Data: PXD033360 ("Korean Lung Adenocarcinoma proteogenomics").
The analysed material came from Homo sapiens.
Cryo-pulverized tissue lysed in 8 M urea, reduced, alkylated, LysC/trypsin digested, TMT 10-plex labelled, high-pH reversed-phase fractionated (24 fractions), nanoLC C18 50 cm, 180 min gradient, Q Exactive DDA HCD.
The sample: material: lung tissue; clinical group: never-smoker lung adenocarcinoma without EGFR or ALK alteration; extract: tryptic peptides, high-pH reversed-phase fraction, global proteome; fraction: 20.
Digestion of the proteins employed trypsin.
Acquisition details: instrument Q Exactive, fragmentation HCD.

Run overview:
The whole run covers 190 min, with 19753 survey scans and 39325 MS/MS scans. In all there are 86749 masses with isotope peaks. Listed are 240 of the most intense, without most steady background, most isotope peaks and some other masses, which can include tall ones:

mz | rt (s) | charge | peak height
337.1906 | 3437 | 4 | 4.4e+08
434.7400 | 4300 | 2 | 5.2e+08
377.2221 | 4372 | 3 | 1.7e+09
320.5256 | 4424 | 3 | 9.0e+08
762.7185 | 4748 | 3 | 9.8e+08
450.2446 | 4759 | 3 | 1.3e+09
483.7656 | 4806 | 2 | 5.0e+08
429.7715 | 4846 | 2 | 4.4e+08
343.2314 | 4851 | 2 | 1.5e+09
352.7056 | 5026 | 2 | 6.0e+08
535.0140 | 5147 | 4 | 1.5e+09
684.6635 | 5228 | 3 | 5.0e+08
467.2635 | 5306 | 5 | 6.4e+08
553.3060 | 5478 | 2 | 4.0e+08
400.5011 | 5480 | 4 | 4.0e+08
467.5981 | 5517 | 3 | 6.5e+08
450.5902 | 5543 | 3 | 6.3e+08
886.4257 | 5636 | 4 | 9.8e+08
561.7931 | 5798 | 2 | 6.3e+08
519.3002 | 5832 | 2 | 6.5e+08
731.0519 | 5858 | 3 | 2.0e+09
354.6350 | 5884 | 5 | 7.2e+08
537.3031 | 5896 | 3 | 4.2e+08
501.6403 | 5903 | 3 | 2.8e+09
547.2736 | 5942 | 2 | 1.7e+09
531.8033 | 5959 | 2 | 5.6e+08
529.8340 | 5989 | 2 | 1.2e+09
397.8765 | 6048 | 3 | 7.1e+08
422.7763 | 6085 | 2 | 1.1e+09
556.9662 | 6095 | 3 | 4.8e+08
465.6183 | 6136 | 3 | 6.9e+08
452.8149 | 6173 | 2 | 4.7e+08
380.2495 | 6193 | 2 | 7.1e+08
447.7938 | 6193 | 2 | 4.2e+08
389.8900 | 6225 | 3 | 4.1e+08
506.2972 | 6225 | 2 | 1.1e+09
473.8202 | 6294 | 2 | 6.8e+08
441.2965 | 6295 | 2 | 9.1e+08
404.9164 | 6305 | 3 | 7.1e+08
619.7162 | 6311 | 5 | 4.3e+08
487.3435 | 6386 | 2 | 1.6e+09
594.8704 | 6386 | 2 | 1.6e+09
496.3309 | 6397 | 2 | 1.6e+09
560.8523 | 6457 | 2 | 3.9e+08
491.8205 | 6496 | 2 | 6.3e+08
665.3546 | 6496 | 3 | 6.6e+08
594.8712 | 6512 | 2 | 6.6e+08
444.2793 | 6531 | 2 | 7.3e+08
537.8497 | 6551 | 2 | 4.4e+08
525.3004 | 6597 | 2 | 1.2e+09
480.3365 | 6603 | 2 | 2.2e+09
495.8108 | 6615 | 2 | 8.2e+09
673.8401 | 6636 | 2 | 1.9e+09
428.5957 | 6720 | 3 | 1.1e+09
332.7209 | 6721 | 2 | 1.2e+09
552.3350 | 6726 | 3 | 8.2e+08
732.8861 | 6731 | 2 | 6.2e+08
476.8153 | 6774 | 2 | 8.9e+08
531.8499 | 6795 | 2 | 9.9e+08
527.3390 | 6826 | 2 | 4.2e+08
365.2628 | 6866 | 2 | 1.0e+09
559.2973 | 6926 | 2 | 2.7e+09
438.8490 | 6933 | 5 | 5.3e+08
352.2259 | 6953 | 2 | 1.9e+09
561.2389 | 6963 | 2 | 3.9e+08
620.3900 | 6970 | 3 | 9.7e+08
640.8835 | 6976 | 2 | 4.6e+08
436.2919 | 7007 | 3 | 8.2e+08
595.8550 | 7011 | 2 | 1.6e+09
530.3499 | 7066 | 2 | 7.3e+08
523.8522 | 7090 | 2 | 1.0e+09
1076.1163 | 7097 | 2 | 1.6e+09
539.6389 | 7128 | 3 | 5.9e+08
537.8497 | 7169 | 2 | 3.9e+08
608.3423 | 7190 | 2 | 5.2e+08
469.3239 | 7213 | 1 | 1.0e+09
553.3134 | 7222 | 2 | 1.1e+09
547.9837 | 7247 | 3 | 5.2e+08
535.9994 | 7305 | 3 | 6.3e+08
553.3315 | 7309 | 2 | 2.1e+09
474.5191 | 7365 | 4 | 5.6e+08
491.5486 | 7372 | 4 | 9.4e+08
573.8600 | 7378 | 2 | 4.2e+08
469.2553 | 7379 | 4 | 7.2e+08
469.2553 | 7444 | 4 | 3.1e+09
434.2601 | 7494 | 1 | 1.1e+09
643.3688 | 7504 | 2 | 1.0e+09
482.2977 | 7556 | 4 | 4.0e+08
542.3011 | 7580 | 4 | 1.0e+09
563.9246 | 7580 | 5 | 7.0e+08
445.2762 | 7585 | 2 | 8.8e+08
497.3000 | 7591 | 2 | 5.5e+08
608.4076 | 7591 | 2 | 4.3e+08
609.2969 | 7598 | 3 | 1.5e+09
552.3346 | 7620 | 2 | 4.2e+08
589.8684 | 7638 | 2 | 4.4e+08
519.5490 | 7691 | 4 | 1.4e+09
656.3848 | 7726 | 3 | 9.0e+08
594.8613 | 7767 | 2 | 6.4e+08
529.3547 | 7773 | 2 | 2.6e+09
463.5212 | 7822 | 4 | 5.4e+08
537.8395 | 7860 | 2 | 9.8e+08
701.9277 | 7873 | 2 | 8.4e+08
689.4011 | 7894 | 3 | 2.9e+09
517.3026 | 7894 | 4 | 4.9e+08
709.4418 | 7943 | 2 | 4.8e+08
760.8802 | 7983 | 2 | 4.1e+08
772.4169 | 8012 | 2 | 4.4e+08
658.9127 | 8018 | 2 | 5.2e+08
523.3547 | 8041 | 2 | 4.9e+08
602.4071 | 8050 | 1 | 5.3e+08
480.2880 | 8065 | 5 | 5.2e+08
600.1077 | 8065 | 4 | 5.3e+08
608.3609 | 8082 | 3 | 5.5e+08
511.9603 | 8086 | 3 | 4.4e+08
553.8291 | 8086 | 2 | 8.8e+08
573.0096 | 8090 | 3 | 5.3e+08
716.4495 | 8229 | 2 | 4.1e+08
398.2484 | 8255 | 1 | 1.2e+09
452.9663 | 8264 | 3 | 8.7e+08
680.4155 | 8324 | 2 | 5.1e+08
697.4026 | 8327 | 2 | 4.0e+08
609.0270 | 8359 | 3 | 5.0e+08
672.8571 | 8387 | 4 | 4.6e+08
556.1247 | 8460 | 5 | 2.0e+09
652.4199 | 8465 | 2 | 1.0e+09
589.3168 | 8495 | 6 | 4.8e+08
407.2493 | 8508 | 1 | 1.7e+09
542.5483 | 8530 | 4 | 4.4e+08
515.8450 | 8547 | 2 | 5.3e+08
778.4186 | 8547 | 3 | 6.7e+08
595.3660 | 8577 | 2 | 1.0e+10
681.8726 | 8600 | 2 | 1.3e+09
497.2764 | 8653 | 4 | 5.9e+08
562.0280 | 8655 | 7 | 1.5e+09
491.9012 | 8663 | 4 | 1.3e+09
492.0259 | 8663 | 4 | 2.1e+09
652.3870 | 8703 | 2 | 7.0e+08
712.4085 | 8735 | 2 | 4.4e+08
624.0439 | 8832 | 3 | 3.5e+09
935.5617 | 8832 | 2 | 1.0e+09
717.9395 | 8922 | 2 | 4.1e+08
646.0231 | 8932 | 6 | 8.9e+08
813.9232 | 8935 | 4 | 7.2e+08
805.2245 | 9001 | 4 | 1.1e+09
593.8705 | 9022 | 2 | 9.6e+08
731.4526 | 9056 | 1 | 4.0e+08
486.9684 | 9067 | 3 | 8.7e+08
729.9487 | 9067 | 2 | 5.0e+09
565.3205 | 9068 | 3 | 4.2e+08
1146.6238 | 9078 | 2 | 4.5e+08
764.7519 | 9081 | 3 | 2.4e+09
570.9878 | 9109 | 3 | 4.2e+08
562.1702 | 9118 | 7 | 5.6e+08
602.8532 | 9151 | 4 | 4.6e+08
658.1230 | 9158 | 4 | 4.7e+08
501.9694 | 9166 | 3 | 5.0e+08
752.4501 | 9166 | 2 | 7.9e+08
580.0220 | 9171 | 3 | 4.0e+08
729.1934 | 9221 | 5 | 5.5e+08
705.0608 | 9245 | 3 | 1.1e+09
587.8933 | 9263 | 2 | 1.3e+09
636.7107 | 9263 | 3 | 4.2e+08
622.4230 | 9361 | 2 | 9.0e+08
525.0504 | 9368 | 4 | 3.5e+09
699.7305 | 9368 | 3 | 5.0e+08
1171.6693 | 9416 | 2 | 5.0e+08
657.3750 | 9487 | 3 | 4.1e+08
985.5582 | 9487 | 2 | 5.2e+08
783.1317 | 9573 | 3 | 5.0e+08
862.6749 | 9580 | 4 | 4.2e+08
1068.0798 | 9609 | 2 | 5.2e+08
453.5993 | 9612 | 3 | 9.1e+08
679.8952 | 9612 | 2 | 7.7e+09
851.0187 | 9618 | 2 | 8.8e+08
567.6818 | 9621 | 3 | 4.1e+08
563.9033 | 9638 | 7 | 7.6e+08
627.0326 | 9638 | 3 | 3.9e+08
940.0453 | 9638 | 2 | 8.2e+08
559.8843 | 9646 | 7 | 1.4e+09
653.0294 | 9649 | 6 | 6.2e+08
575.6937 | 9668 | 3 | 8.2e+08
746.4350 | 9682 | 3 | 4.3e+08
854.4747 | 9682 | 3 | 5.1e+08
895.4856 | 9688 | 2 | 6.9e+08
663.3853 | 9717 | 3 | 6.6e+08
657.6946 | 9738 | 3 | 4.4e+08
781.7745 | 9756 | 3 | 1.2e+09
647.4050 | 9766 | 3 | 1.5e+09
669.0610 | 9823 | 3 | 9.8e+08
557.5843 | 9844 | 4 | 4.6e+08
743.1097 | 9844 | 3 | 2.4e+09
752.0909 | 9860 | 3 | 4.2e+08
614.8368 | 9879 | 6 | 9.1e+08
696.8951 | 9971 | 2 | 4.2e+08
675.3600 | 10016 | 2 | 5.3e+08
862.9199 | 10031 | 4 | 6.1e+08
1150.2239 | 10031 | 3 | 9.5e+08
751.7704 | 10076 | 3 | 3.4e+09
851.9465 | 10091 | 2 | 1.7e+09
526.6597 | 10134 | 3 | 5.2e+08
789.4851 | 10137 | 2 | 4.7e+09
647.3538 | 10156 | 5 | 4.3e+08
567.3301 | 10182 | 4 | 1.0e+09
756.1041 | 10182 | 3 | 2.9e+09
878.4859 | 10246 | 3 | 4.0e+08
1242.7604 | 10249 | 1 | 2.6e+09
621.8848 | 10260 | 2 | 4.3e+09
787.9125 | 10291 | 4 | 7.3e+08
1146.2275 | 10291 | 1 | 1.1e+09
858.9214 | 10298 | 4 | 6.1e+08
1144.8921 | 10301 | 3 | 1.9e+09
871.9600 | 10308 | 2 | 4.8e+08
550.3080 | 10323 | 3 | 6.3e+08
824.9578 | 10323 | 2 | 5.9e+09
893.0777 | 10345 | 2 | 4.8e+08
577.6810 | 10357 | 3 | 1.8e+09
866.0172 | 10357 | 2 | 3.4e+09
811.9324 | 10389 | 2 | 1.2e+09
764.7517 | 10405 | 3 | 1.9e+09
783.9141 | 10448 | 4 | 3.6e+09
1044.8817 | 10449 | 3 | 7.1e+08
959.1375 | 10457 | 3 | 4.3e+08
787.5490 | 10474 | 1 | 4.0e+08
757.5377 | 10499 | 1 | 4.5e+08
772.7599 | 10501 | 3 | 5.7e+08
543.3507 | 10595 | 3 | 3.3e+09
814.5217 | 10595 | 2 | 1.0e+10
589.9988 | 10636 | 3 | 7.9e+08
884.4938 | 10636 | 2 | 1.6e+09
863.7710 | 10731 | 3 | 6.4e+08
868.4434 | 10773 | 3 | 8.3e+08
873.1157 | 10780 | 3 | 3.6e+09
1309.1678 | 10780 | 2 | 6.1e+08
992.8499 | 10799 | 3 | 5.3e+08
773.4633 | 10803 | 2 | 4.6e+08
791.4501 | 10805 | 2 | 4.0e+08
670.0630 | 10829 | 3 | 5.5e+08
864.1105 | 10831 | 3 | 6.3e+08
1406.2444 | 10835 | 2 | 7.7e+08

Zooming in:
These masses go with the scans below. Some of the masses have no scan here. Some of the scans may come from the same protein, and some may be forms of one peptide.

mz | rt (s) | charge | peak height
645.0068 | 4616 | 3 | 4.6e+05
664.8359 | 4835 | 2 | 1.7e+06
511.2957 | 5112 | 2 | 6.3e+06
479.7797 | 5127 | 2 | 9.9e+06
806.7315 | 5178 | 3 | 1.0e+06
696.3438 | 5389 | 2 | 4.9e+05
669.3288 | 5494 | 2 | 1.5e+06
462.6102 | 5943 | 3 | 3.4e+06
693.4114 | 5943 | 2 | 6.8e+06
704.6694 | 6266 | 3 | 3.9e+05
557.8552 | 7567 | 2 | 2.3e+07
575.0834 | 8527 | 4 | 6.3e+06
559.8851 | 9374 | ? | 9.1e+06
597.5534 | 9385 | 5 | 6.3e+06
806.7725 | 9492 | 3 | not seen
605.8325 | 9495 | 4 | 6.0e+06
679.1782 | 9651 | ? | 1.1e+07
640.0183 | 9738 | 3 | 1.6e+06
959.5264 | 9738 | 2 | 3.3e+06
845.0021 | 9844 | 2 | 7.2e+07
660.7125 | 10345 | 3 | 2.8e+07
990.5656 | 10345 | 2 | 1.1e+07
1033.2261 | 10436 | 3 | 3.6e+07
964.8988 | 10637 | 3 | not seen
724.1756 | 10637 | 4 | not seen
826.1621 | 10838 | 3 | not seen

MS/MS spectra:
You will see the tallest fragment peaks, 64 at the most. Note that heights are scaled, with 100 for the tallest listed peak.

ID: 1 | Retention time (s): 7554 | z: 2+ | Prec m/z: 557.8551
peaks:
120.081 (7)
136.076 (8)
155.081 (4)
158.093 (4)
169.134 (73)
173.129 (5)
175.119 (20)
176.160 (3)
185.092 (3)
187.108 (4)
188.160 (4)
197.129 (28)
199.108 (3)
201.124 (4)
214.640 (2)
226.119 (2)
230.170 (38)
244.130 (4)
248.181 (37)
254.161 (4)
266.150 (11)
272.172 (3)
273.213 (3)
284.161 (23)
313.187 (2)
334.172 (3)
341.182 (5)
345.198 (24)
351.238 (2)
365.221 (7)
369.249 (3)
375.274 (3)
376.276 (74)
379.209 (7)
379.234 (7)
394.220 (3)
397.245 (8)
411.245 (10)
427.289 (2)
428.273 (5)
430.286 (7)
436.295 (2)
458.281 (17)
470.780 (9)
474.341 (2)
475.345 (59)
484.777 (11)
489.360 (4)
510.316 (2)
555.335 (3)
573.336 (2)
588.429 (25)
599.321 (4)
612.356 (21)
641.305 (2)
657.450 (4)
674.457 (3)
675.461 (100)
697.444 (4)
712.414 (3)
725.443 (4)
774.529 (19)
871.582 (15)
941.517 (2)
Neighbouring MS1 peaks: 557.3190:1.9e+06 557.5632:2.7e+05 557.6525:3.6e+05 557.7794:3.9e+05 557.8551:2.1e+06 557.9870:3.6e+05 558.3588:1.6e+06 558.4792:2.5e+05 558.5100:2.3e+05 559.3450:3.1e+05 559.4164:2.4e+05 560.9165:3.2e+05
First choice: SGVPVSLVK(tmt) [0.99]
From: BPI fold-containing family B member 1 (BPIFB1, Q8TDL5)
Annotated peaks:
226.119	b3-H2O
230.170	tag ion
244.130	b3
266.150	int(PVS-H2O)
284.161	int(PVS)
313.187	a4
341.182	b4
376.276	y1
397.245	int(PVSL)
427.289	y6-H2O++
436.295	y6++
475.345	y2
588.429	y3
657.450	y4-H2O
675.461	y4
774.529	y5
871.582	y6

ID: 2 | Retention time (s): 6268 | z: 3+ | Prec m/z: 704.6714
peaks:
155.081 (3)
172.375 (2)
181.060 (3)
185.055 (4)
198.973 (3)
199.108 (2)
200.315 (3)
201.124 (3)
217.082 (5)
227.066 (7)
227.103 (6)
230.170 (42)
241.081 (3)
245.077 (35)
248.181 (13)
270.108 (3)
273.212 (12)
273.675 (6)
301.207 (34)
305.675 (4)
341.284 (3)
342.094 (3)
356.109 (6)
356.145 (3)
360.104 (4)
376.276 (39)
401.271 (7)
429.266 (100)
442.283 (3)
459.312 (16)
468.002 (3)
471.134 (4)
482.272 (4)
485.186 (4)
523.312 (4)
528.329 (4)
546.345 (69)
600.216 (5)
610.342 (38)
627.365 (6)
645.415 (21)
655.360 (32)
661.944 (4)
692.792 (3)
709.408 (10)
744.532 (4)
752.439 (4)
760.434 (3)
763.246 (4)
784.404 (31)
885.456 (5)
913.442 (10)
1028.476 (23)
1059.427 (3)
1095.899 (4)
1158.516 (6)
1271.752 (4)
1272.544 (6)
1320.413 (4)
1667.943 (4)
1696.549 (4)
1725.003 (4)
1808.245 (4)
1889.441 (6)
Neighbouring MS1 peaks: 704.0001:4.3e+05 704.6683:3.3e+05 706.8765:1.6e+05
First choice: (tmt)-AQPEEEDEDEVSM(ox)K(tmt) at M+2 [0.99]
From: FK506-binding protein 15 (FKBP15, Q5T1M5)
Annotated peaks:
199.108	int(PE-CO)
217.082	int(ED-CO)
227.066	int(ED-H2O)
227.103	int(PE)
230.170	tag ion
245.077	int(ED)
273.212	a1
273.675	y3-CH4SO++
301.207	b1
305.675	y3++
342.094	int(DED-H2O)
356.145	int(PEE)
360.104	int(DED)
376.276	y1
401.271	a2
429.266	b2
459.312	y2-CH4SO
485.186	int(PEEE)
523.312	y2
546.345	y3-CH4SO
600.216	int(PEEED)
610.342	y3
627.365	a4
645.415	y4-CH4SO
655.360	b4
709.408	y4
784.404	b5
885.456	a6
913.442	b6
1028.476	b7
1272.544	b9

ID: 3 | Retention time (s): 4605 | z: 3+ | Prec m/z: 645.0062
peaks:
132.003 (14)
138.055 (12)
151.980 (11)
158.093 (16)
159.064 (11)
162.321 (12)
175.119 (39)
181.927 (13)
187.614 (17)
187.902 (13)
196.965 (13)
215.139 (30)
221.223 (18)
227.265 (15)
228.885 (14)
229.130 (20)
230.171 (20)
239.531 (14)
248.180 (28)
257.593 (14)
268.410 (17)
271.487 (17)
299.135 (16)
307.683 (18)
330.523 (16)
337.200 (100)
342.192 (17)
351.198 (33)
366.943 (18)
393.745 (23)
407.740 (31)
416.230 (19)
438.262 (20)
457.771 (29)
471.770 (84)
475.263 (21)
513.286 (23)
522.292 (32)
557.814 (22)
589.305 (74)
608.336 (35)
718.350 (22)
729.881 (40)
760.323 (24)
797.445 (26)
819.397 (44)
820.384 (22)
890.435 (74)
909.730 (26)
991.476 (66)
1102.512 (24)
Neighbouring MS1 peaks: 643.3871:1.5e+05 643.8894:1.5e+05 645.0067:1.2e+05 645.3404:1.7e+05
First choice: (tmt)-RNNSLQTATENTQAR [0.99]
From: FK506-binding protein 15 (FKBP15, Q5T1M5)
Annotated peaks:
158.093	y1-NH3
175.119	y1
229.130	y2-NH3
230.171	tag ion
307.683	b3++
342.192	b4-H2O++
351.198	b4++
407.740	b5++
471.770	b6++
475.263	y4
513.286	b7-H2O++
522.292	b7++
557.814	b8++
589.305	y5
608.336	b9++
718.350	y6
729.881	b11++
797.445	b5-NH3
819.397	y7
890.435	y8
991.476	y9
1102.512	y10-NH3

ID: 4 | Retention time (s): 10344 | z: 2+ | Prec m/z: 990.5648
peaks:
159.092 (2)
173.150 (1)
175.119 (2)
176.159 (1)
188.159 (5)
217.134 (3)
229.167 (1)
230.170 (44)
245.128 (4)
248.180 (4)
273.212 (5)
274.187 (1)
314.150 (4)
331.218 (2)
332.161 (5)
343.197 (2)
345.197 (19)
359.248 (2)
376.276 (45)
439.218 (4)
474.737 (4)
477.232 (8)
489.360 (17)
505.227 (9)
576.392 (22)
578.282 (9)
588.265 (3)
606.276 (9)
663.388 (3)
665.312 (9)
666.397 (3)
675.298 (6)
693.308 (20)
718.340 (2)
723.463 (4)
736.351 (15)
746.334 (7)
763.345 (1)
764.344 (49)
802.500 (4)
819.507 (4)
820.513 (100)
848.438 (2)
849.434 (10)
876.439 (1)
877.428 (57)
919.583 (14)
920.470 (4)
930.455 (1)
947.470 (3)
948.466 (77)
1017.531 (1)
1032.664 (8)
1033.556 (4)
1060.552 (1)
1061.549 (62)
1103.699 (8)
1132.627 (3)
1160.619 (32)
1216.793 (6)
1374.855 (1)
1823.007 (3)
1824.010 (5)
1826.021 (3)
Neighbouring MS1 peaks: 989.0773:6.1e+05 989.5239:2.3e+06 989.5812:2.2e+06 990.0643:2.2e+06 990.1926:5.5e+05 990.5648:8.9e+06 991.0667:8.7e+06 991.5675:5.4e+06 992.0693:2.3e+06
First choice: (tmt)-DC(cam)TSALALVPFSIK(tmt) [0.99]
From: Mitochondrial import receptor subunit TOM34 (TOMM34, Q15785)
Annotated peaks:
217.134	int(PF-CO)
230.170	tag ion
245.128	int(PF)
314.150	int(PFS-H2O)
332.161	int(PFS)
343.197	int(SALA)
345.197	b1
359.248	y1-NH3
376.276	y1
477.232	a2
489.360	y2
505.227	b2
576.392	y3
578.282	a3
588.265	b3-H2O
606.276	b3
665.312	a4
675.298	b4-H2O
693.308	b4
723.463	y4
736.351	a5
746.334	b5-H2O
764.344	b5
802.500	y5-H2O
820.513	y5
849.434	a6
877.428	b6
919.583	y6
920.470	a7
930.455	b7-H2O
948.466	b7
1032.664	y7
1033.556	a8
1061.549	b8
1103.699	y8
1132.627	a9
1160.619	b9
1216.793	y9
1374.855	y11

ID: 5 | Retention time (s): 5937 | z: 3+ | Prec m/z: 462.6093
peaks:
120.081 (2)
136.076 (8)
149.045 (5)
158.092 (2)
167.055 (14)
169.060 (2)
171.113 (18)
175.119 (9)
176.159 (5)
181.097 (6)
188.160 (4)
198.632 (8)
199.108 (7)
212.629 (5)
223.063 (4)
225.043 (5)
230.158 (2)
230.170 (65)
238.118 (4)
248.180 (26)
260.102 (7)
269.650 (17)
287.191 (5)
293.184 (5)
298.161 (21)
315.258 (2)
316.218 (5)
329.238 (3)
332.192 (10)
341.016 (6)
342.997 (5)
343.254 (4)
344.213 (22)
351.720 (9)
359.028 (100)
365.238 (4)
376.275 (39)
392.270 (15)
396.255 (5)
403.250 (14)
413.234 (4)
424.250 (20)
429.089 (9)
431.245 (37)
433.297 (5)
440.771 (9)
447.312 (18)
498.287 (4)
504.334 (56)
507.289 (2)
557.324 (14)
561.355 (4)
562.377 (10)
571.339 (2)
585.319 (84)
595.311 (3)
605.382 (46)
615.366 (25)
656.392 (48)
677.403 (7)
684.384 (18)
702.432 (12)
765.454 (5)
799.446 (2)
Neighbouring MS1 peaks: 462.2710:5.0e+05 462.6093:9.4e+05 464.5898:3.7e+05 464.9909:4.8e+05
First choice: (tmt)-NSPGVPTGAK(tmt) [0.99]
From: Golgin subfamily A member 2 (GOLGA2, Q08379)
Annotated peaks:
230.170	tag ion
316.218	a1
344.213	b1
351.720	y5++
376.275	y1
403.250	a2
413.234	b2-H2O
431.245	b2
447.312	y2
504.334	y3
557.324	a4
585.319	b4
605.382	y4
656.392	a5
684.384	b5
702.432	y5

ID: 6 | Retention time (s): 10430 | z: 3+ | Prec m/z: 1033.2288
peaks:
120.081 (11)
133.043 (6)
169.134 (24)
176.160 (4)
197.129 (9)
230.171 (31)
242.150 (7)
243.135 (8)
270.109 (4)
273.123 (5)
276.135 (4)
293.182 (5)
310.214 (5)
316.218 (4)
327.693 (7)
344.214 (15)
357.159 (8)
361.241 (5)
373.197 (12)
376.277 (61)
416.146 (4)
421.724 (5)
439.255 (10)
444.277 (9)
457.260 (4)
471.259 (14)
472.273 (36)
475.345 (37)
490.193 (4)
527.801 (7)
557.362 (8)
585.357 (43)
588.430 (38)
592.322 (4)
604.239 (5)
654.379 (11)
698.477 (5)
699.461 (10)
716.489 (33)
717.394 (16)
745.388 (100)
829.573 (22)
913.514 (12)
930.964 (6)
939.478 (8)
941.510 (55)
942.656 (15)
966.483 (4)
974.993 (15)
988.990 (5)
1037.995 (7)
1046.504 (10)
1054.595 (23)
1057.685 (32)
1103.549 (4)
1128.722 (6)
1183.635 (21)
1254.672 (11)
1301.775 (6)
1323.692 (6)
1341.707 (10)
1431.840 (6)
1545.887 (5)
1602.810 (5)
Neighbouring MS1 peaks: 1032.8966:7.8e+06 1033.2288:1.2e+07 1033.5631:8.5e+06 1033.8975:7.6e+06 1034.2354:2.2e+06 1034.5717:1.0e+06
First choice: (tmt)-NQLC(cam)PVIEASFNGM(ox)YADLLQLVK(tmt) [0.90]
From: BPI fold-containing family B member 1 (BPIFB1, Q8TDL5)
Annotated peaks:
120.081	immonium F
133.043	immonium C(cam)
169.134	int(PV-CO)
197.129	int(PV)
230.171	tag ion
242.150	int(QL)
243.135	int(IE)
310.214	int(PVI)
316.218	a1
344.214	b1
357.159	int(C(cam)PV)
376.277	y1
439.255	int(PVIE)
444.277	a2
472.273	b2
475.345	y2
557.362	a3
585.357	b3
588.430	y3
698.477	y4-H2O
699.461	y4-NH3
716.489	y4
717.394	a4
745.388	b4
829.573	y5
913.514	a6
941.510	b6
942.656	y6
1054.595	b7
1057.685	y7
1128.722	y8
1183.635	b8
1254.672	b9
1323.692	b10-H2O
1341.707	b10
1431.840	y11-CH4SO
1545.887	y12-CH4SO
1602.810	b12

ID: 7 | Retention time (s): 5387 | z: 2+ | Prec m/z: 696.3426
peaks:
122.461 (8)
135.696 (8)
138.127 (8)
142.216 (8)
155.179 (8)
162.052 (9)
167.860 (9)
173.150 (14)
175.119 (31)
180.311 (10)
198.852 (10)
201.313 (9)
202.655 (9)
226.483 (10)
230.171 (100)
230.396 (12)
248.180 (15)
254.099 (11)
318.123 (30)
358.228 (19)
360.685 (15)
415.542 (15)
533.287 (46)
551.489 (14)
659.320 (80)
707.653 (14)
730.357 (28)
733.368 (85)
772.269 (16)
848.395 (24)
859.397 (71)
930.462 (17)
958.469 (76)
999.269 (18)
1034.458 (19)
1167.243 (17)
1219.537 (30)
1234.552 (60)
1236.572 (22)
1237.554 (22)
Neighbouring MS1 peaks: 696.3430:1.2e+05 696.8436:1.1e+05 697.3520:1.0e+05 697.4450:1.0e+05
First choice: (tmt)-QGEDAEVVC(cam)R [0.99]
From: Neural cell adhesion molecule 2 (NCAM2, O15394)
Annotated peaks:
175.119	y1
230.171	tag ion
318.123	y2-NH3
358.228	b1
533.287	y4
659.320	b4
730.357	b5
733.368	y6
848.395	y7
859.397	b6
958.469	b7
1034.458	y9

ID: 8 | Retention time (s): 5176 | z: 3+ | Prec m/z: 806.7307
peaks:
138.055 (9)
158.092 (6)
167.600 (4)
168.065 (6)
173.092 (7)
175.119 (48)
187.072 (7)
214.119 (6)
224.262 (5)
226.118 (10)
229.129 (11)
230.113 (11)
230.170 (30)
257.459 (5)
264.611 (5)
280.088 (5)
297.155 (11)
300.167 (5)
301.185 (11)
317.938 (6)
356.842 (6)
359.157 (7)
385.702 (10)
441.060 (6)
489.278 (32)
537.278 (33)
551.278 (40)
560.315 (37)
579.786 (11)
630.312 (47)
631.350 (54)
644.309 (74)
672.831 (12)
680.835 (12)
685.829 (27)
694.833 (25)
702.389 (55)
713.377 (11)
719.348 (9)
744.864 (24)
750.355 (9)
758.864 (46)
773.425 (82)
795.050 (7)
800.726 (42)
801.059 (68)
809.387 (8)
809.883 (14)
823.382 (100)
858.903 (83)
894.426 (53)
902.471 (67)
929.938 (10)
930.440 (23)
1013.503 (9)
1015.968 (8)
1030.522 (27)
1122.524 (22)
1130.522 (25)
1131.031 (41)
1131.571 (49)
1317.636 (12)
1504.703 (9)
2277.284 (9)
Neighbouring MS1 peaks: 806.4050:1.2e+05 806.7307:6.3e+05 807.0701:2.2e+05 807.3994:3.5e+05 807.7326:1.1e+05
First choice: (tmt)-SQREGQGEGETQEAAAATAAAR [0.99]
From: Epiplakin (EPPK1, P58107)
Annotated peaks:
158.092	y1-NH3
173.092	int(AT)
175.119	y1
187.072	int(EG)
214.119	int(AAA)
229.129	y2-NH3
230.113	int(TQ)
230.170	tag ion
300.167	y3-NH3
301.185	b3++
359.157	int(ETQ)
385.702	b5-NH3++
489.278	y5
551.278	b8++
560.315	y6
579.786	b9++
631.350	y7
644.309	b10++
685.829	b11-H2O++
694.833	b11++
702.389	y8
713.377	b4-NH3
750.355	b12-NH3++
758.864	b12++
773.425	y9
800.726	precursor-H2O+++
801.059	precursor-NH3+++
823.382	b13++
858.903	b14++
894.426	b15++
902.471	y10
929.938	b16++
1013.503	y11-NH3
1030.522	y11
1122.524	b21++
1131.571	y12
1317.636	y14

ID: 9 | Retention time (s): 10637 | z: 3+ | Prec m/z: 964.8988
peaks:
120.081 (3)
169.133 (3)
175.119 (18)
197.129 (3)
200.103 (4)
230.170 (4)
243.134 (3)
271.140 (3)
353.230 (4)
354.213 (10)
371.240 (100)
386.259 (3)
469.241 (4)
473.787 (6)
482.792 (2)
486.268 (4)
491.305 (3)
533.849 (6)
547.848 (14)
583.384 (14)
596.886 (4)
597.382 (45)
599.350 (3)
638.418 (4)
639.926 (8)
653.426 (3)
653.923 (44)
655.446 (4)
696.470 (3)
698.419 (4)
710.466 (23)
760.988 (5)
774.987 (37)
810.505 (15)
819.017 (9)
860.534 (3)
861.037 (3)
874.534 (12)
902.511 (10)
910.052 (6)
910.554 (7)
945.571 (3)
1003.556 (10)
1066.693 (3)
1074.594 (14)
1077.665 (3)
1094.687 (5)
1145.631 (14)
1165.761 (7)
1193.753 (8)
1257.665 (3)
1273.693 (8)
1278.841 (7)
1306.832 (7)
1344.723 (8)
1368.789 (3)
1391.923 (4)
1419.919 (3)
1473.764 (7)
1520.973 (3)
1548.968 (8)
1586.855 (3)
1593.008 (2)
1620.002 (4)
First choice: (tmt)-GVLRPGTALVLLEAQAATGFVIDPVR [0.99]
From: Epiplakin (EPPK1, P58107)
Annotated peaks:
120.081	immonium F
169.133	int(PV-CO)
175.119	y1
197.129	int(PV)
200.103	int(AQ)
230.170	tag ion
243.134	int(LE)
271.140	int(AQA)
353.230	y3-H2O
354.213	y3-NH3
371.240	y3
386.259	b2
469.241	y4-NH3
482.792	b8-NH3++
486.268	y4
491.305	b8++
547.848	b9++
597.382	b10++
599.350	y5
638.418	b4-NH3
653.923	b11++
655.446	b4
698.419	y6
710.466	b12++
774.987	b13++
810.505	b14++
874.534	b15++
902.511	y8
910.052	b16++
910.554	b16++ 13C
945.571	b17++
1003.556	y9
1066.693	a9
1074.594	y10
1077.665	b9-NH3
1094.687	b9
1145.631	y11
1165.761	a10
1193.753	b10
1273.693	y12
1278.841	a11
1306.832	b11
1344.723	y13
1391.923	a12
1419.919	b12
1473.764	y14
1520.973	a13
1548.968	b13
1586.855	y15
1620.002	b14

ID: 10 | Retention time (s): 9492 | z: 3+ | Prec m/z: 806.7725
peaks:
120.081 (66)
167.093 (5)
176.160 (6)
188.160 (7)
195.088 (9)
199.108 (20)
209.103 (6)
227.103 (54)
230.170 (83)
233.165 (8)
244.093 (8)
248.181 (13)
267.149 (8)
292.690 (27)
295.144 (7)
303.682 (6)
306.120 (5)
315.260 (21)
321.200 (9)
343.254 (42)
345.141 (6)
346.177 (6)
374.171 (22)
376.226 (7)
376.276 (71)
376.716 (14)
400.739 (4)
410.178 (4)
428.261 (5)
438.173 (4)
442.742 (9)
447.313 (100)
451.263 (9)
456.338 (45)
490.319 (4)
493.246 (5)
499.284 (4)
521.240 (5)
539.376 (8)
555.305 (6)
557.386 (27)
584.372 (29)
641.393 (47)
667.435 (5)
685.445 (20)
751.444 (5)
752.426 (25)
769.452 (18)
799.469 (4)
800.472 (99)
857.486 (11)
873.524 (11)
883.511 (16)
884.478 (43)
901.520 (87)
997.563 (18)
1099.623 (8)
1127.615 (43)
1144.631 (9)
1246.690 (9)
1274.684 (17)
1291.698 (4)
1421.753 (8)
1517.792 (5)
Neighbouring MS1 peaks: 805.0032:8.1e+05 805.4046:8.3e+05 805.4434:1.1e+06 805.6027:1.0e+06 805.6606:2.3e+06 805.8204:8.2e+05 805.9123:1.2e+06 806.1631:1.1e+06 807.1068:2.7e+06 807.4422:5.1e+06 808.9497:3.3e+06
First choice: (tmt)-ILTQDTPEFFIDQGHAK(tmt) [0.99]
From: BPI fold-containing family B member 1 (BPIFB1, Q8TDL5)
Annotated peaks:
120.081	immonium F
167.093	int(GH-CO)
195.088	int(GH)
199.108	int(TP)
209.103	int(HA)
227.103	int(PE)
230.170	tag ion
244.093	int(QD)
267.149	int(FF-CO)
292.690	y3++
295.144	int(FF)
315.260	a1
321.200	y4++
343.254	b1
345.141	int(TQD)
374.171	int(PEF)
376.276	y1
376.716	y5-NH3++
438.173	int(DQGH)
442.742	y6++
447.313	y2
456.338	b2
499.284	y7++
521.240	int(PEFF)
539.376	b3-H2O
557.386	b3
584.372	y3
641.393	y4
667.435	b4-H2O
685.445	b4
752.426	y5-NH3
769.452	y5
800.472	b5
873.524	a6
883.511	b6-H2O
884.478	y6
901.520	b6
997.563	y7
1099.623	a8
1127.615	b8
1144.631	y8
1246.690	a9
1274.684	b9
1291.698	y9
1421.753	b10
1517.792	y11

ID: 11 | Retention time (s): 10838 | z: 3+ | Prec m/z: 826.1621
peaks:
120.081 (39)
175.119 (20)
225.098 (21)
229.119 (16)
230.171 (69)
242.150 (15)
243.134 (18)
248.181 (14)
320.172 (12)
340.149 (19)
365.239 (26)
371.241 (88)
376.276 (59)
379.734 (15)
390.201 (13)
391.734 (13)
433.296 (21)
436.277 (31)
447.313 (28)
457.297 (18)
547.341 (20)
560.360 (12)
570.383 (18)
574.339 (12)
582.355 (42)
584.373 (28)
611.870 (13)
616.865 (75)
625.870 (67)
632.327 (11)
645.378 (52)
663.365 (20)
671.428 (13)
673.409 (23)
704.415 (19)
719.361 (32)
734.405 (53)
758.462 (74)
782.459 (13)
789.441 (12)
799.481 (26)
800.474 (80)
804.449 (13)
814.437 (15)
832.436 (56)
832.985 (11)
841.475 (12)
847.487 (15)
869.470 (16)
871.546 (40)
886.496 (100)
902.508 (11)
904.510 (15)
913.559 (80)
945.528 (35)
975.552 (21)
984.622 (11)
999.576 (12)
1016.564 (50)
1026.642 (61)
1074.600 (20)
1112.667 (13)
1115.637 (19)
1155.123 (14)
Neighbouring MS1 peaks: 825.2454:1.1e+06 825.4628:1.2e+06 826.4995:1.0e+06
First choice: (tmt)-NIITEIIHSILLPNQNGK(tmt) at M+1 [0.99]
From: BPI fold-containing family B member 1 (BPIFB1, Q8TDL5)
Annotated peaks:
230.171	tag ion
376.276	y1
433.296	y2
457.297	b2
547.341	y3
570.383	b3
582.355	b8++
616.865	b9-H2O++
625.870	b9++
671.428	b4
673.409	b10-H2O++
782.459	b5-H2O
789.441	y5
800.474	b5
869.470	y6-NH3
886.496	y6
913.559	b6
999.576	y7
1026.642	b7
1112.667	y8

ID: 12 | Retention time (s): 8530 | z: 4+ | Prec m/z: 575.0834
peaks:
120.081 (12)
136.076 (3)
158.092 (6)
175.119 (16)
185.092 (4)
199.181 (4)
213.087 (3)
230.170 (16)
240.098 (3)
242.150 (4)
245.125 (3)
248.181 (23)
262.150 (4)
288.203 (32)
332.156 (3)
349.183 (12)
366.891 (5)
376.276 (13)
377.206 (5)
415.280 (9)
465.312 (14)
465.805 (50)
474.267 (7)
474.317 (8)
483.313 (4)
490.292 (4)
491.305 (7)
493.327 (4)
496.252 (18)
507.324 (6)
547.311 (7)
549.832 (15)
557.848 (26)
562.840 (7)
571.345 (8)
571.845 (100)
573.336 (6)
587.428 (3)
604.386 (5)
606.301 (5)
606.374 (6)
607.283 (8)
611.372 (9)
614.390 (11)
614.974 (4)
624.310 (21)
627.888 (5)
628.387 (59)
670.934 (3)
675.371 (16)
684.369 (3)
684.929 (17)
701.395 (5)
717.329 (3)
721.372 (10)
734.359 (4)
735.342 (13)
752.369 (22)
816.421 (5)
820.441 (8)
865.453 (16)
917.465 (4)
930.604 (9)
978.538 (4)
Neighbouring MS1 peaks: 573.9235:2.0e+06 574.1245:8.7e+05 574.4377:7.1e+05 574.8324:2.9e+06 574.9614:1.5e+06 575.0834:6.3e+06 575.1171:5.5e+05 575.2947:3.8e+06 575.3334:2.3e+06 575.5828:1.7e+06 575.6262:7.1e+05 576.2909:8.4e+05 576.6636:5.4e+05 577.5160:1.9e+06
First choice: (tmt)-K(tmt)LEM(ox)TELLLQQFSSR [0.85]
From: Golgin subfamily A member 2 (GOLGA2, Q08379)
Annotated peaks:
120.081	immonium F
158.092	y1-NH3
175.119	y1
230.170	tag ion
245.125	y2-NH3
262.150	y2
332.156	y3-NH3
349.183	y3
415.280	b3++
496.252	y4
587.428	b1
606.301	y5-H2O
607.283	y5-NH3
624.310	y5
734.359	y6-H2O
735.342	y6-NH3
752.369	y6
865.453	y7
978.538	y8
Looks chimeric with: (tmt)-M(ox)LGQMTDQVADLR, 3+, precursor 574.96. Ions: y2 288.203, y4 474.267, b2 490.292, b3 547.311, y5 573.336, b4 675.371, y6 701.395, y7 816.421, y8 917.465

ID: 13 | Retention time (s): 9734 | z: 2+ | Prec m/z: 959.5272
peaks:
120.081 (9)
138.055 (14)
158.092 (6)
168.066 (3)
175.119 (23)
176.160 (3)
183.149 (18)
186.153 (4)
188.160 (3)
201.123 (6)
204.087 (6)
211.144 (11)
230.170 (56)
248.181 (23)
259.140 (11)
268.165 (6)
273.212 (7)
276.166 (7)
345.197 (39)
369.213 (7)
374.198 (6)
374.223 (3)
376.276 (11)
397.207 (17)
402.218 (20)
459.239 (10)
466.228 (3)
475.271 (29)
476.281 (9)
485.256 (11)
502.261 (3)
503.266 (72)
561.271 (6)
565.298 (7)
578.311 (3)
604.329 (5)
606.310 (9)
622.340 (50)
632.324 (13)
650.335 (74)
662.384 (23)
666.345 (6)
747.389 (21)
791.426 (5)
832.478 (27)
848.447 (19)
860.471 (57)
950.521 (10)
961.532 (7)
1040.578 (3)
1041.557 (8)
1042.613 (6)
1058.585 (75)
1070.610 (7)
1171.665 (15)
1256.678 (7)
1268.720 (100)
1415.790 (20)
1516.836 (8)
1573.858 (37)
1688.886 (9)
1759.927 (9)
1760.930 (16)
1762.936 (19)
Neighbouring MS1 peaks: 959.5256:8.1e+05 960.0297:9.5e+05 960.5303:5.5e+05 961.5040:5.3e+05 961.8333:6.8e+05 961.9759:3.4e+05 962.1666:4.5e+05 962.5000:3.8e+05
First choice: (tmt)-DGTFPLPIGESVTVTR [0.99]
From: Intercellular adhesion molecule 1 (ICAM1, P05362)
Annotated peaks:
120.081	immonium F
158.092	y1-NH3
175.119	y1
183.149	int(PL-CO)
201.123	int(VT)
211.144	int(PL)
230.170	tag ion
259.140	y2-NH3
268.165	int(PIG)
276.166	y2
345.197	b1
374.223	a2
397.207	int(PIGE)
402.218	b2
475.271	a3
476.281	y4
485.256	b3-H2O
503.266	b3
622.340	a4
632.324	b4-H2O
650.335	b4
662.384	y6
747.389	b5
791.426	y7
832.478	a6
848.447	y8
860.471	b6
950.521	precursor-H2O++
961.532	y9
1040.578	y10-H2O
1041.557	y10-NH3
1042.613	a8
1058.585	y10
1070.610	b8
1171.665	y11
1256.678	b10
1268.720	y12
1415.790	y13
1516.836	y14
1573.858	y15

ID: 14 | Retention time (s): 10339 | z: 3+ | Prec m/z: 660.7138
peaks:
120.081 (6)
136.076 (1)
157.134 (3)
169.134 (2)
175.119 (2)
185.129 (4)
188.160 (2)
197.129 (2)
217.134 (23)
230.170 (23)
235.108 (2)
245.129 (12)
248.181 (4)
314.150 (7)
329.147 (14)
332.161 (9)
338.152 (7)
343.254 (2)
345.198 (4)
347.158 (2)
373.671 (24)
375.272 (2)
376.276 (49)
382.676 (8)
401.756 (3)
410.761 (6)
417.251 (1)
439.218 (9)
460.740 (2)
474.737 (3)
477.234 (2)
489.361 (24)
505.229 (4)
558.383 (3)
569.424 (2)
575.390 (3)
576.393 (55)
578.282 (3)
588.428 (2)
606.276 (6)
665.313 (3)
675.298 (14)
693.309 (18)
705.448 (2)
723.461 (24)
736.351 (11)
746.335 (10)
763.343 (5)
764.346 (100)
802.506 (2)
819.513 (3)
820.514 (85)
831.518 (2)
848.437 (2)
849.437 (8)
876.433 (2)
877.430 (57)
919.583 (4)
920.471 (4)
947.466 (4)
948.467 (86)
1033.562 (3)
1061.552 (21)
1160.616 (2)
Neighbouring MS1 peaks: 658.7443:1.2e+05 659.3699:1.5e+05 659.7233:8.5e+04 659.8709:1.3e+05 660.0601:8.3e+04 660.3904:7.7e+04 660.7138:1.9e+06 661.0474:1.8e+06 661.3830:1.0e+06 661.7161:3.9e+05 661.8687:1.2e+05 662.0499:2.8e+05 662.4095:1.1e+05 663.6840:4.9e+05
Same neutral mass as scan 4, at another charge and at about the same time. Recurring here: scan 4's b8, b9, y1, y2, y3, y4, y5 and y6.
First choice: (tmt)-DC(cam)TSALALVPFSIK(tmt) [0.99]
From: Mitochondrial import receptor subunit TOM34 (TOMM34, Q15785)
Annotated peaks:
120.081	immonium F
157.134	int(AL-CO)
169.134	int(VP-CO)
185.129	int(AL)
197.129	int(VP)
217.134	int(PF-CO)
230.170	tag ion
235.108	int(FS)
245.129	int(PF)
314.150	int(PFS-H2O)
332.161	int(PFS)
345.198	b1
376.276	y1
401.756	y5-H2O++
410.761	y5++
477.234	a2
489.361	y2
505.229	b2
558.383	y3-H2O
576.393	y3
578.282	a3
606.276	b3
665.313	a4
675.298	b4-H2O
693.309	b4
705.448	y4-H2O
723.461	y4
736.351	a5
746.335	b5-H2O
764.346	b5
802.506	y5-H2O
820.514	y5
849.437	a6
877.430	b6
919.583	y6
920.471	a7
948.467	b7
1033.562	a8
1061.552	b8
1160.616	b9

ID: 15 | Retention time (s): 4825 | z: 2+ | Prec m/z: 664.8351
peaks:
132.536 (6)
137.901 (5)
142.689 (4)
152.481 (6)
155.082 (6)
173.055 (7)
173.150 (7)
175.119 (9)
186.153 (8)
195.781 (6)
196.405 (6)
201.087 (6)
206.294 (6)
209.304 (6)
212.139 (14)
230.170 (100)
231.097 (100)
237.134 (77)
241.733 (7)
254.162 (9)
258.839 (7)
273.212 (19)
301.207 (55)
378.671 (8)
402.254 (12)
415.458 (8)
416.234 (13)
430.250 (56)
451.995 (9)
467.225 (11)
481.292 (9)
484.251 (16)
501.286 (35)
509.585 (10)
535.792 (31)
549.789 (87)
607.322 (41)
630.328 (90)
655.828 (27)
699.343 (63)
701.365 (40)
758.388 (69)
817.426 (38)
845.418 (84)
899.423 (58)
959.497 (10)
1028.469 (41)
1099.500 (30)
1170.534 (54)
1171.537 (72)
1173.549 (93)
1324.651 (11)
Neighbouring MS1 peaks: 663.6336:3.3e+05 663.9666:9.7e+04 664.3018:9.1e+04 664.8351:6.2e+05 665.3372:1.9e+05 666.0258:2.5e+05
First choice: (tmt)-AEAEAGSPRPD [0.99]
From: Epiplakin (EPPK1, P58107)
Annotated peaks:
201.087	int(EA)
230.170	tag ion
231.097	y2
254.162	int(PR)
273.212	a1
301.207	b1
402.254	a2
430.250	b2
467.225	y4-NH3
484.251	y4
501.286	b3
549.789	b9++
630.328	b4
655.828	precursor-H2O++
699.343	y7
701.365	b5
758.388	b6
817.426	a7
845.418	b7
899.423	y9
1028.469	y10

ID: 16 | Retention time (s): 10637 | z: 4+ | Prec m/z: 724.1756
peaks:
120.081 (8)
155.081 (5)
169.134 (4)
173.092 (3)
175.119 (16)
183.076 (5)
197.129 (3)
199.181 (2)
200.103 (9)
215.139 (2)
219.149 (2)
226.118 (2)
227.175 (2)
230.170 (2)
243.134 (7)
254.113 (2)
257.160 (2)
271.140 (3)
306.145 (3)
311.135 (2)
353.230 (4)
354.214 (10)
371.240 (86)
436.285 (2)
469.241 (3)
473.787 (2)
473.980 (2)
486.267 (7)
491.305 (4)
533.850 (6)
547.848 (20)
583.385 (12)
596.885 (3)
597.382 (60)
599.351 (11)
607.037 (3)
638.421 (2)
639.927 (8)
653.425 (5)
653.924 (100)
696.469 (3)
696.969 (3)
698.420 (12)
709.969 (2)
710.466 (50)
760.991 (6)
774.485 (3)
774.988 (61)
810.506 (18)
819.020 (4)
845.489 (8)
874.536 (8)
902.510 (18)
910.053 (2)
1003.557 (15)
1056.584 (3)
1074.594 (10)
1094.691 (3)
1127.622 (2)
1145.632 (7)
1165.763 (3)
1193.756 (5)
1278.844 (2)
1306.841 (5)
First choice: (tmt)-GVLRPGTALVLLEAQAATGFVIDPVR at M+1 [0.99]
From: Epiplakin (EPPK1, P58107)
Annotated peaks:
120.081	immonium F
155.081	int(PG)
169.134	int(PV-CO)
173.092	int(TA)
175.119	y1
197.129	int(PV)
199.181	int(LL-CO)
200.103	int(AQ)
215.139	int(LE-CO)
227.175	int(LL)
230.170	tag ion
243.134	int(LE)
257.160	y2-NH3
271.140	int(AQA)
306.145	int(TGF)
353.230	y3-H2O
354.214	y3-NH3
371.240	y3
469.241	y4-NH3
486.267	y4
491.305	b8++
547.848	b9++
597.382	b10++
599.351	y5
638.421	b4-NH3
653.924	b11++
698.420	y6
710.466	b12++
774.988	b13++
810.506	b14++
845.489	y7
874.536	b15++
902.510	y8
910.053	b16++
1003.557	y9
1056.584	y10-H2O
1074.594	y10
1094.691	b9
1127.622	y11-H2O
1145.632	y11
1165.763	a10
1193.756	b10
1278.844	a11
1306.841	b11

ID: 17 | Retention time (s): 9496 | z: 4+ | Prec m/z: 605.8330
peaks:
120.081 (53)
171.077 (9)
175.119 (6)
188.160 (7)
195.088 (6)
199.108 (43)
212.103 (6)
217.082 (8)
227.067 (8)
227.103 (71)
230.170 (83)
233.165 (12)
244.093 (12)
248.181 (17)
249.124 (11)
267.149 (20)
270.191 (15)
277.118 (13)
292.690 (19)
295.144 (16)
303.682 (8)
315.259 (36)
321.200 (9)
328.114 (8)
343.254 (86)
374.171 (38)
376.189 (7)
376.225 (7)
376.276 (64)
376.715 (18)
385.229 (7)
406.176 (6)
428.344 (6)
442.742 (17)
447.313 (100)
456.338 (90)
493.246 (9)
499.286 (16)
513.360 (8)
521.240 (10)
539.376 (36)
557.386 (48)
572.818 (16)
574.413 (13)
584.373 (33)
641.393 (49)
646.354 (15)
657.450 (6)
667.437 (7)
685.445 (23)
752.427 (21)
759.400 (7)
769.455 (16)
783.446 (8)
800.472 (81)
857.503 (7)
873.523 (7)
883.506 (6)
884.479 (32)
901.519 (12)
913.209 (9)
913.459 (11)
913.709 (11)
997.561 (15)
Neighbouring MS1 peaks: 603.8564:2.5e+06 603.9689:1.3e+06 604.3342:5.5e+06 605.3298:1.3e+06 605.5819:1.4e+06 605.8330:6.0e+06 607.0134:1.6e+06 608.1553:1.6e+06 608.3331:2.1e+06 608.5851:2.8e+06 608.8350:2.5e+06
First choice: (tmt)-ILTQDTPEFFIDQGHAK(tmt) at M+2 [0.99]
From: BPI fold-containing family B member 1 (BPIFB1, Q8TDL5)
Annotated peaks:
120.081	immonium F
195.088	int(GH)
199.108	int(TP)
217.082	int(DT)
227.103	int(PE)
230.170	tag ion
244.093	int(QD)
249.124	int(EF-CO)
267.149	int(FF-CO)
277.118	int(EF)
292.690	y3++
295.144	int(FF)
315.259	a1
321.200	y4++
343.254	b1
374.171	int(PEF)
376.189	int(FID)
376.276	y1
376.715	y5-NH3++
385.229	y5++
428.344	a2
442.742	y6++
447.313	y2
456.338	b2
499.286	y7++
521.240	int(PEFF)
539.376	b3-H2O
557.386	b3
572.818	y8++
584.373	y3
641.393	y4
646.354	y9++
657.450	a4
667.437	b4-H2O
685.445	b4
752.427	y5-NH3
759.400	y11++
769.455	y5
783.446	b5-NH3
800.472	b5
873.523	a6
883.506	b6-H2O
884.479	y6
901.519	b6
997.561	y7

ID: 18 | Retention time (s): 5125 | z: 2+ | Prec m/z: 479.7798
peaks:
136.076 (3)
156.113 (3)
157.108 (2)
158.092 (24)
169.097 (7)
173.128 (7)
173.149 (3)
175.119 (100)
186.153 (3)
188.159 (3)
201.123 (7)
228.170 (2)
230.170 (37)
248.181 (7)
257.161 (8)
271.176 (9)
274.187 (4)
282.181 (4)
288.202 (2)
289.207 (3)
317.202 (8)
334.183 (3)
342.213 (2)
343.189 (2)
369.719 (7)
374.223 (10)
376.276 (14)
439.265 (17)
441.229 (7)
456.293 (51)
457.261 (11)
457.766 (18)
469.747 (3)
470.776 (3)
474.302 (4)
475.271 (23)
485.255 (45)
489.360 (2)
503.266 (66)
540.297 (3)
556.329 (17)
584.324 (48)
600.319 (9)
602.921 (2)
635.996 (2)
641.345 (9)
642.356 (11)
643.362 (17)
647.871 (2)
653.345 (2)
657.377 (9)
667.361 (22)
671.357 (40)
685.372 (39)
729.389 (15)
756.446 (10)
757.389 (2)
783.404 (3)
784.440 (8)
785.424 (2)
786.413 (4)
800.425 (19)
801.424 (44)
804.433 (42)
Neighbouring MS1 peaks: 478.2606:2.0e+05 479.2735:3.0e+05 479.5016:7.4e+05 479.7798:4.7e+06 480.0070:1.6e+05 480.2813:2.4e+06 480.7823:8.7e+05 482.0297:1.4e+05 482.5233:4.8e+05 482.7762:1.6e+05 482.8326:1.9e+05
First choice: (tmt)-SGEPALR [0.99]
From: FK506-binding protein 15 (FKBP15, Q5T1M5)
Annotated peaks:
157.108	y1-H2O
158.092	y1-NH3
169.097	int(PA)
175.119	y1
230.170	tag ion
271.176	y2-NH3
282.181	int(PAL)
288.202	y2
289.207	a1
317.202	b1
342.213	y3-NH3
374.223	b2
439.265	y4-NH3
456.293	y4
470.776	precursor-H2O++
475.271	a3
485.255	b3-H2O
503.266	b3
600.319	b4
642.356	y6
643.362	a5
653.345	b5-H2O
671.357	b5
756.446	a6
784.440	b6

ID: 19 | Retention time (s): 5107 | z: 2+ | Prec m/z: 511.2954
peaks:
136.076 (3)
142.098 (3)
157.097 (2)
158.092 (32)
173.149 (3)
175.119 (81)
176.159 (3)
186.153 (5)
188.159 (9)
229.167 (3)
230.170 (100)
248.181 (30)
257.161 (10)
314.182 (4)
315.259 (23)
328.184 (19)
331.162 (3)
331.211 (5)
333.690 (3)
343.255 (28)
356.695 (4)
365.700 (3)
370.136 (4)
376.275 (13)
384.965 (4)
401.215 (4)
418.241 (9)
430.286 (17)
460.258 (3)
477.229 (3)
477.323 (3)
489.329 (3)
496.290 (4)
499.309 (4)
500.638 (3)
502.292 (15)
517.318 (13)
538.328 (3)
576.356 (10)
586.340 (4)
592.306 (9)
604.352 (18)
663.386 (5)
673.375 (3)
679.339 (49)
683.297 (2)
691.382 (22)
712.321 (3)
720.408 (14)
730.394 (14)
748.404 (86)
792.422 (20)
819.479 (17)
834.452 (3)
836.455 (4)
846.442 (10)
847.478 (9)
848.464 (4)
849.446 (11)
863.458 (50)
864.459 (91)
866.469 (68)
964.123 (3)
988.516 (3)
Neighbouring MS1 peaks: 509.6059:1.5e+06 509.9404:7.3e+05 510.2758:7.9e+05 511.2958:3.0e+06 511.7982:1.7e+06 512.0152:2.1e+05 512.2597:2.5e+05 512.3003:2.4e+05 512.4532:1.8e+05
First choice: (tmt)-LSSSSGVR [0.99]
From: Phosphoglucomutase-like protein 5 (PGM5, Q15124)
Annotated peaks:
157.097	int(GV)
158.092	y1-NH3
175.119	y1
230.170	tag ion
257.161	y2-NH3
314.182	y3-NH3
315.259	a1
331.162	int(SSGV)
331.211	y3
343.255	b1
401.215	y4-NH3
418.241	y4
430.286	b2
489.329	a3
499.309	b3-H2O
502.292	precursor-H2O++
517.318	b3
576.356	a4
586.340	b4-H2O
592.306	y6
604.352	b4
663.386	a5
673.375	b5-H2O
679.339	y7
691.382	b5
720.408	a6
730.394	b6-H2O
748.404	b6
819.479	a7
847.478	b7

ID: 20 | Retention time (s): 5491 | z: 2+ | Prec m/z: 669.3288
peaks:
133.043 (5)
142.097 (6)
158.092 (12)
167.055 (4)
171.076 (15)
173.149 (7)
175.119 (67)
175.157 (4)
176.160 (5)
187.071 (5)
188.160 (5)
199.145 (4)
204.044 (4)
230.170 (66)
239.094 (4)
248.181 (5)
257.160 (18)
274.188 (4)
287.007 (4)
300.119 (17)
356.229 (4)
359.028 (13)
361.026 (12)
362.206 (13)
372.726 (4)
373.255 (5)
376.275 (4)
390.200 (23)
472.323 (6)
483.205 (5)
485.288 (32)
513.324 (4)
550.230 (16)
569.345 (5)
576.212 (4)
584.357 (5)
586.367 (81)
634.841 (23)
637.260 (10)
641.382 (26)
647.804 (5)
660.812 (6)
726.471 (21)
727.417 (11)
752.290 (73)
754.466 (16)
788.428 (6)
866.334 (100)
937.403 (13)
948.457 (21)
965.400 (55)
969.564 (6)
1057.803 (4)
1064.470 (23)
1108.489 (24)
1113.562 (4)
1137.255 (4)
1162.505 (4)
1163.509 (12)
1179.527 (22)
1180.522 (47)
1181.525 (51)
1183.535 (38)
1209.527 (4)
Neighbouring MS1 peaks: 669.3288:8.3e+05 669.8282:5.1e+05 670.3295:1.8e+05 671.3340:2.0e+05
First choice: (tmt)-C(cam)C(cam)SDNVVVR [0.99]
From: Focadhesin (FOCAD, Q5VW36)
Annotated peaks:
133.043	immonium C(cam)
158.092	y1-NH3
175.119	y1
199.145	int(VV)
230.170	tag ion
257.160	y2-NH3
274.188	y2
356.229	y3-NH3
362.206	a1
373.255	y3
390.200	b1
472.323	y4
550.230	b2
569.345	y5-NH3
586.367	y5
637.260	b3
660.812	precursor-NH3++
752.290	b4
788.428	y7
866.334	b5
937.403	a6
948.457	y8
965.400	b6
1064.470	b7

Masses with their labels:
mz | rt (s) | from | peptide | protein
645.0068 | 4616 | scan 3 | (tmt)-RNNSLQTATENTQAR | FKBP15
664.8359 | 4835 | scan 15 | (tmt)-AEAEAGSPRPD | EPPK1
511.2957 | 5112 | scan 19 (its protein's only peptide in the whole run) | (tmt)-LSSSSGVR | PGM5 (rests on one peptide)
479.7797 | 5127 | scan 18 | (tmt)-SGEPALR | FKBP15
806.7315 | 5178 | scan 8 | (tmt)-SQREGQGEGETQEAAAATAAAR | EPPK1
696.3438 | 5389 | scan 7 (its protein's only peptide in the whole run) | (tmt)-QGEDAEVVC(cam)R | NCAM2 (rests on one peptide)
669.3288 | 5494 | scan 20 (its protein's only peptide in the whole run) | (tmt)-C(cam)C(cam)SDNVVVR | FOCAD (rests on one peptide)
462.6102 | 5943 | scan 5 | (tmt)-NSPGVPTGAK(tmt) | GOLGA2
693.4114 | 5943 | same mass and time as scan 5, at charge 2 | (tmt)-NSPGVPTGAK(tmt) | GOLGA2
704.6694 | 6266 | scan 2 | (tmt)-AQPEEEDEDEVSM(ox)K(tmt) at M+2 | FKBP15
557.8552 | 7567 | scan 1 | SGVPVSLVK(tmt) | BPIFB1
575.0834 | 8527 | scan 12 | (tmt)-K(tmt)LEM(ox)TELLLQQFSSR | GOLGA2
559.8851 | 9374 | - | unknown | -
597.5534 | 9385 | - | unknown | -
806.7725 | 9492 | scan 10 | (tmt)-ILTQDTPEFFIDQGHAK(tmt) | BPIFB1
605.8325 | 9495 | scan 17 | (tmt)-ILTQDTPEFFIDQGHAK(tmt) at M+2 | BPIFB1
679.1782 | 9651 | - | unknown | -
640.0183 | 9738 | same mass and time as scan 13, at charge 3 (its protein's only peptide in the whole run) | (tmt)-DGTFPLPIGESVTVTR | ICAM1 (rests on one peptide)
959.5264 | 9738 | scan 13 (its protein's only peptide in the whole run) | (tmt)-DGTFPLPIGESVTVTR | ICAM1 (rests on one peptide)
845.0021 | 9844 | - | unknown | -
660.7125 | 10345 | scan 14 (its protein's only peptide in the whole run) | (tmt)-DC(cam)TSALALVPFSIK(tmt) | TOMM34 (rests on one peptide)
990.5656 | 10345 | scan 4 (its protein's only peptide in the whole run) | (tmt)-DC(cam)TSALALVPFSIK(tmt) | TOMM34 (rests on one peptide)
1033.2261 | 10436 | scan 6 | (tmt)-NQLC(cam)PVIEASFNGM(ox)YADLLQLVK(tmt) | BPIFB1
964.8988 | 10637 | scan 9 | (tmt)-GVLRPGTALVLLEAQAATGFVIDPVR | EPPK1
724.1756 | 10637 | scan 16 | (tmt)-GVLRPGTALVLLEAQAATGFVIDPVR at M+1 | EPPK1
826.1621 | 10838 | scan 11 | (tmt)-NIITEIIHSILLPNQNGK(tmt) at M+1 | BPIFB1

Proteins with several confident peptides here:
- Scans 1, 6, 10, 11 and 17: 4 peptides of BPI fold-containing family B member 1 (BPIFB1, Q8TDL5). These scans cover residues 198-220, 340-356, 424-441 and 444-452 of its 484 residues.
- Scans 2, 3 and 18: 3 peptides of FK506-binding protein 15 (FKBP15, Q5T1M5). These scans cover residues 335-341, 616-630 and 1184-1197 of its 1219 residues.
- Scans 5 and 12: 2 peptides of Golgin subfamily A member 2 (GOLGA2, Q08379). These scans cover residues 36-45 and 341-355 of its 1002 residues.
- Scans 8, 9, 15 and 16: 3 peptides of Epiplakin (EPPK1, P58107). These scans cover residues 2252-2277, 2502-2512 and 3678-3699 of its 5088 residues.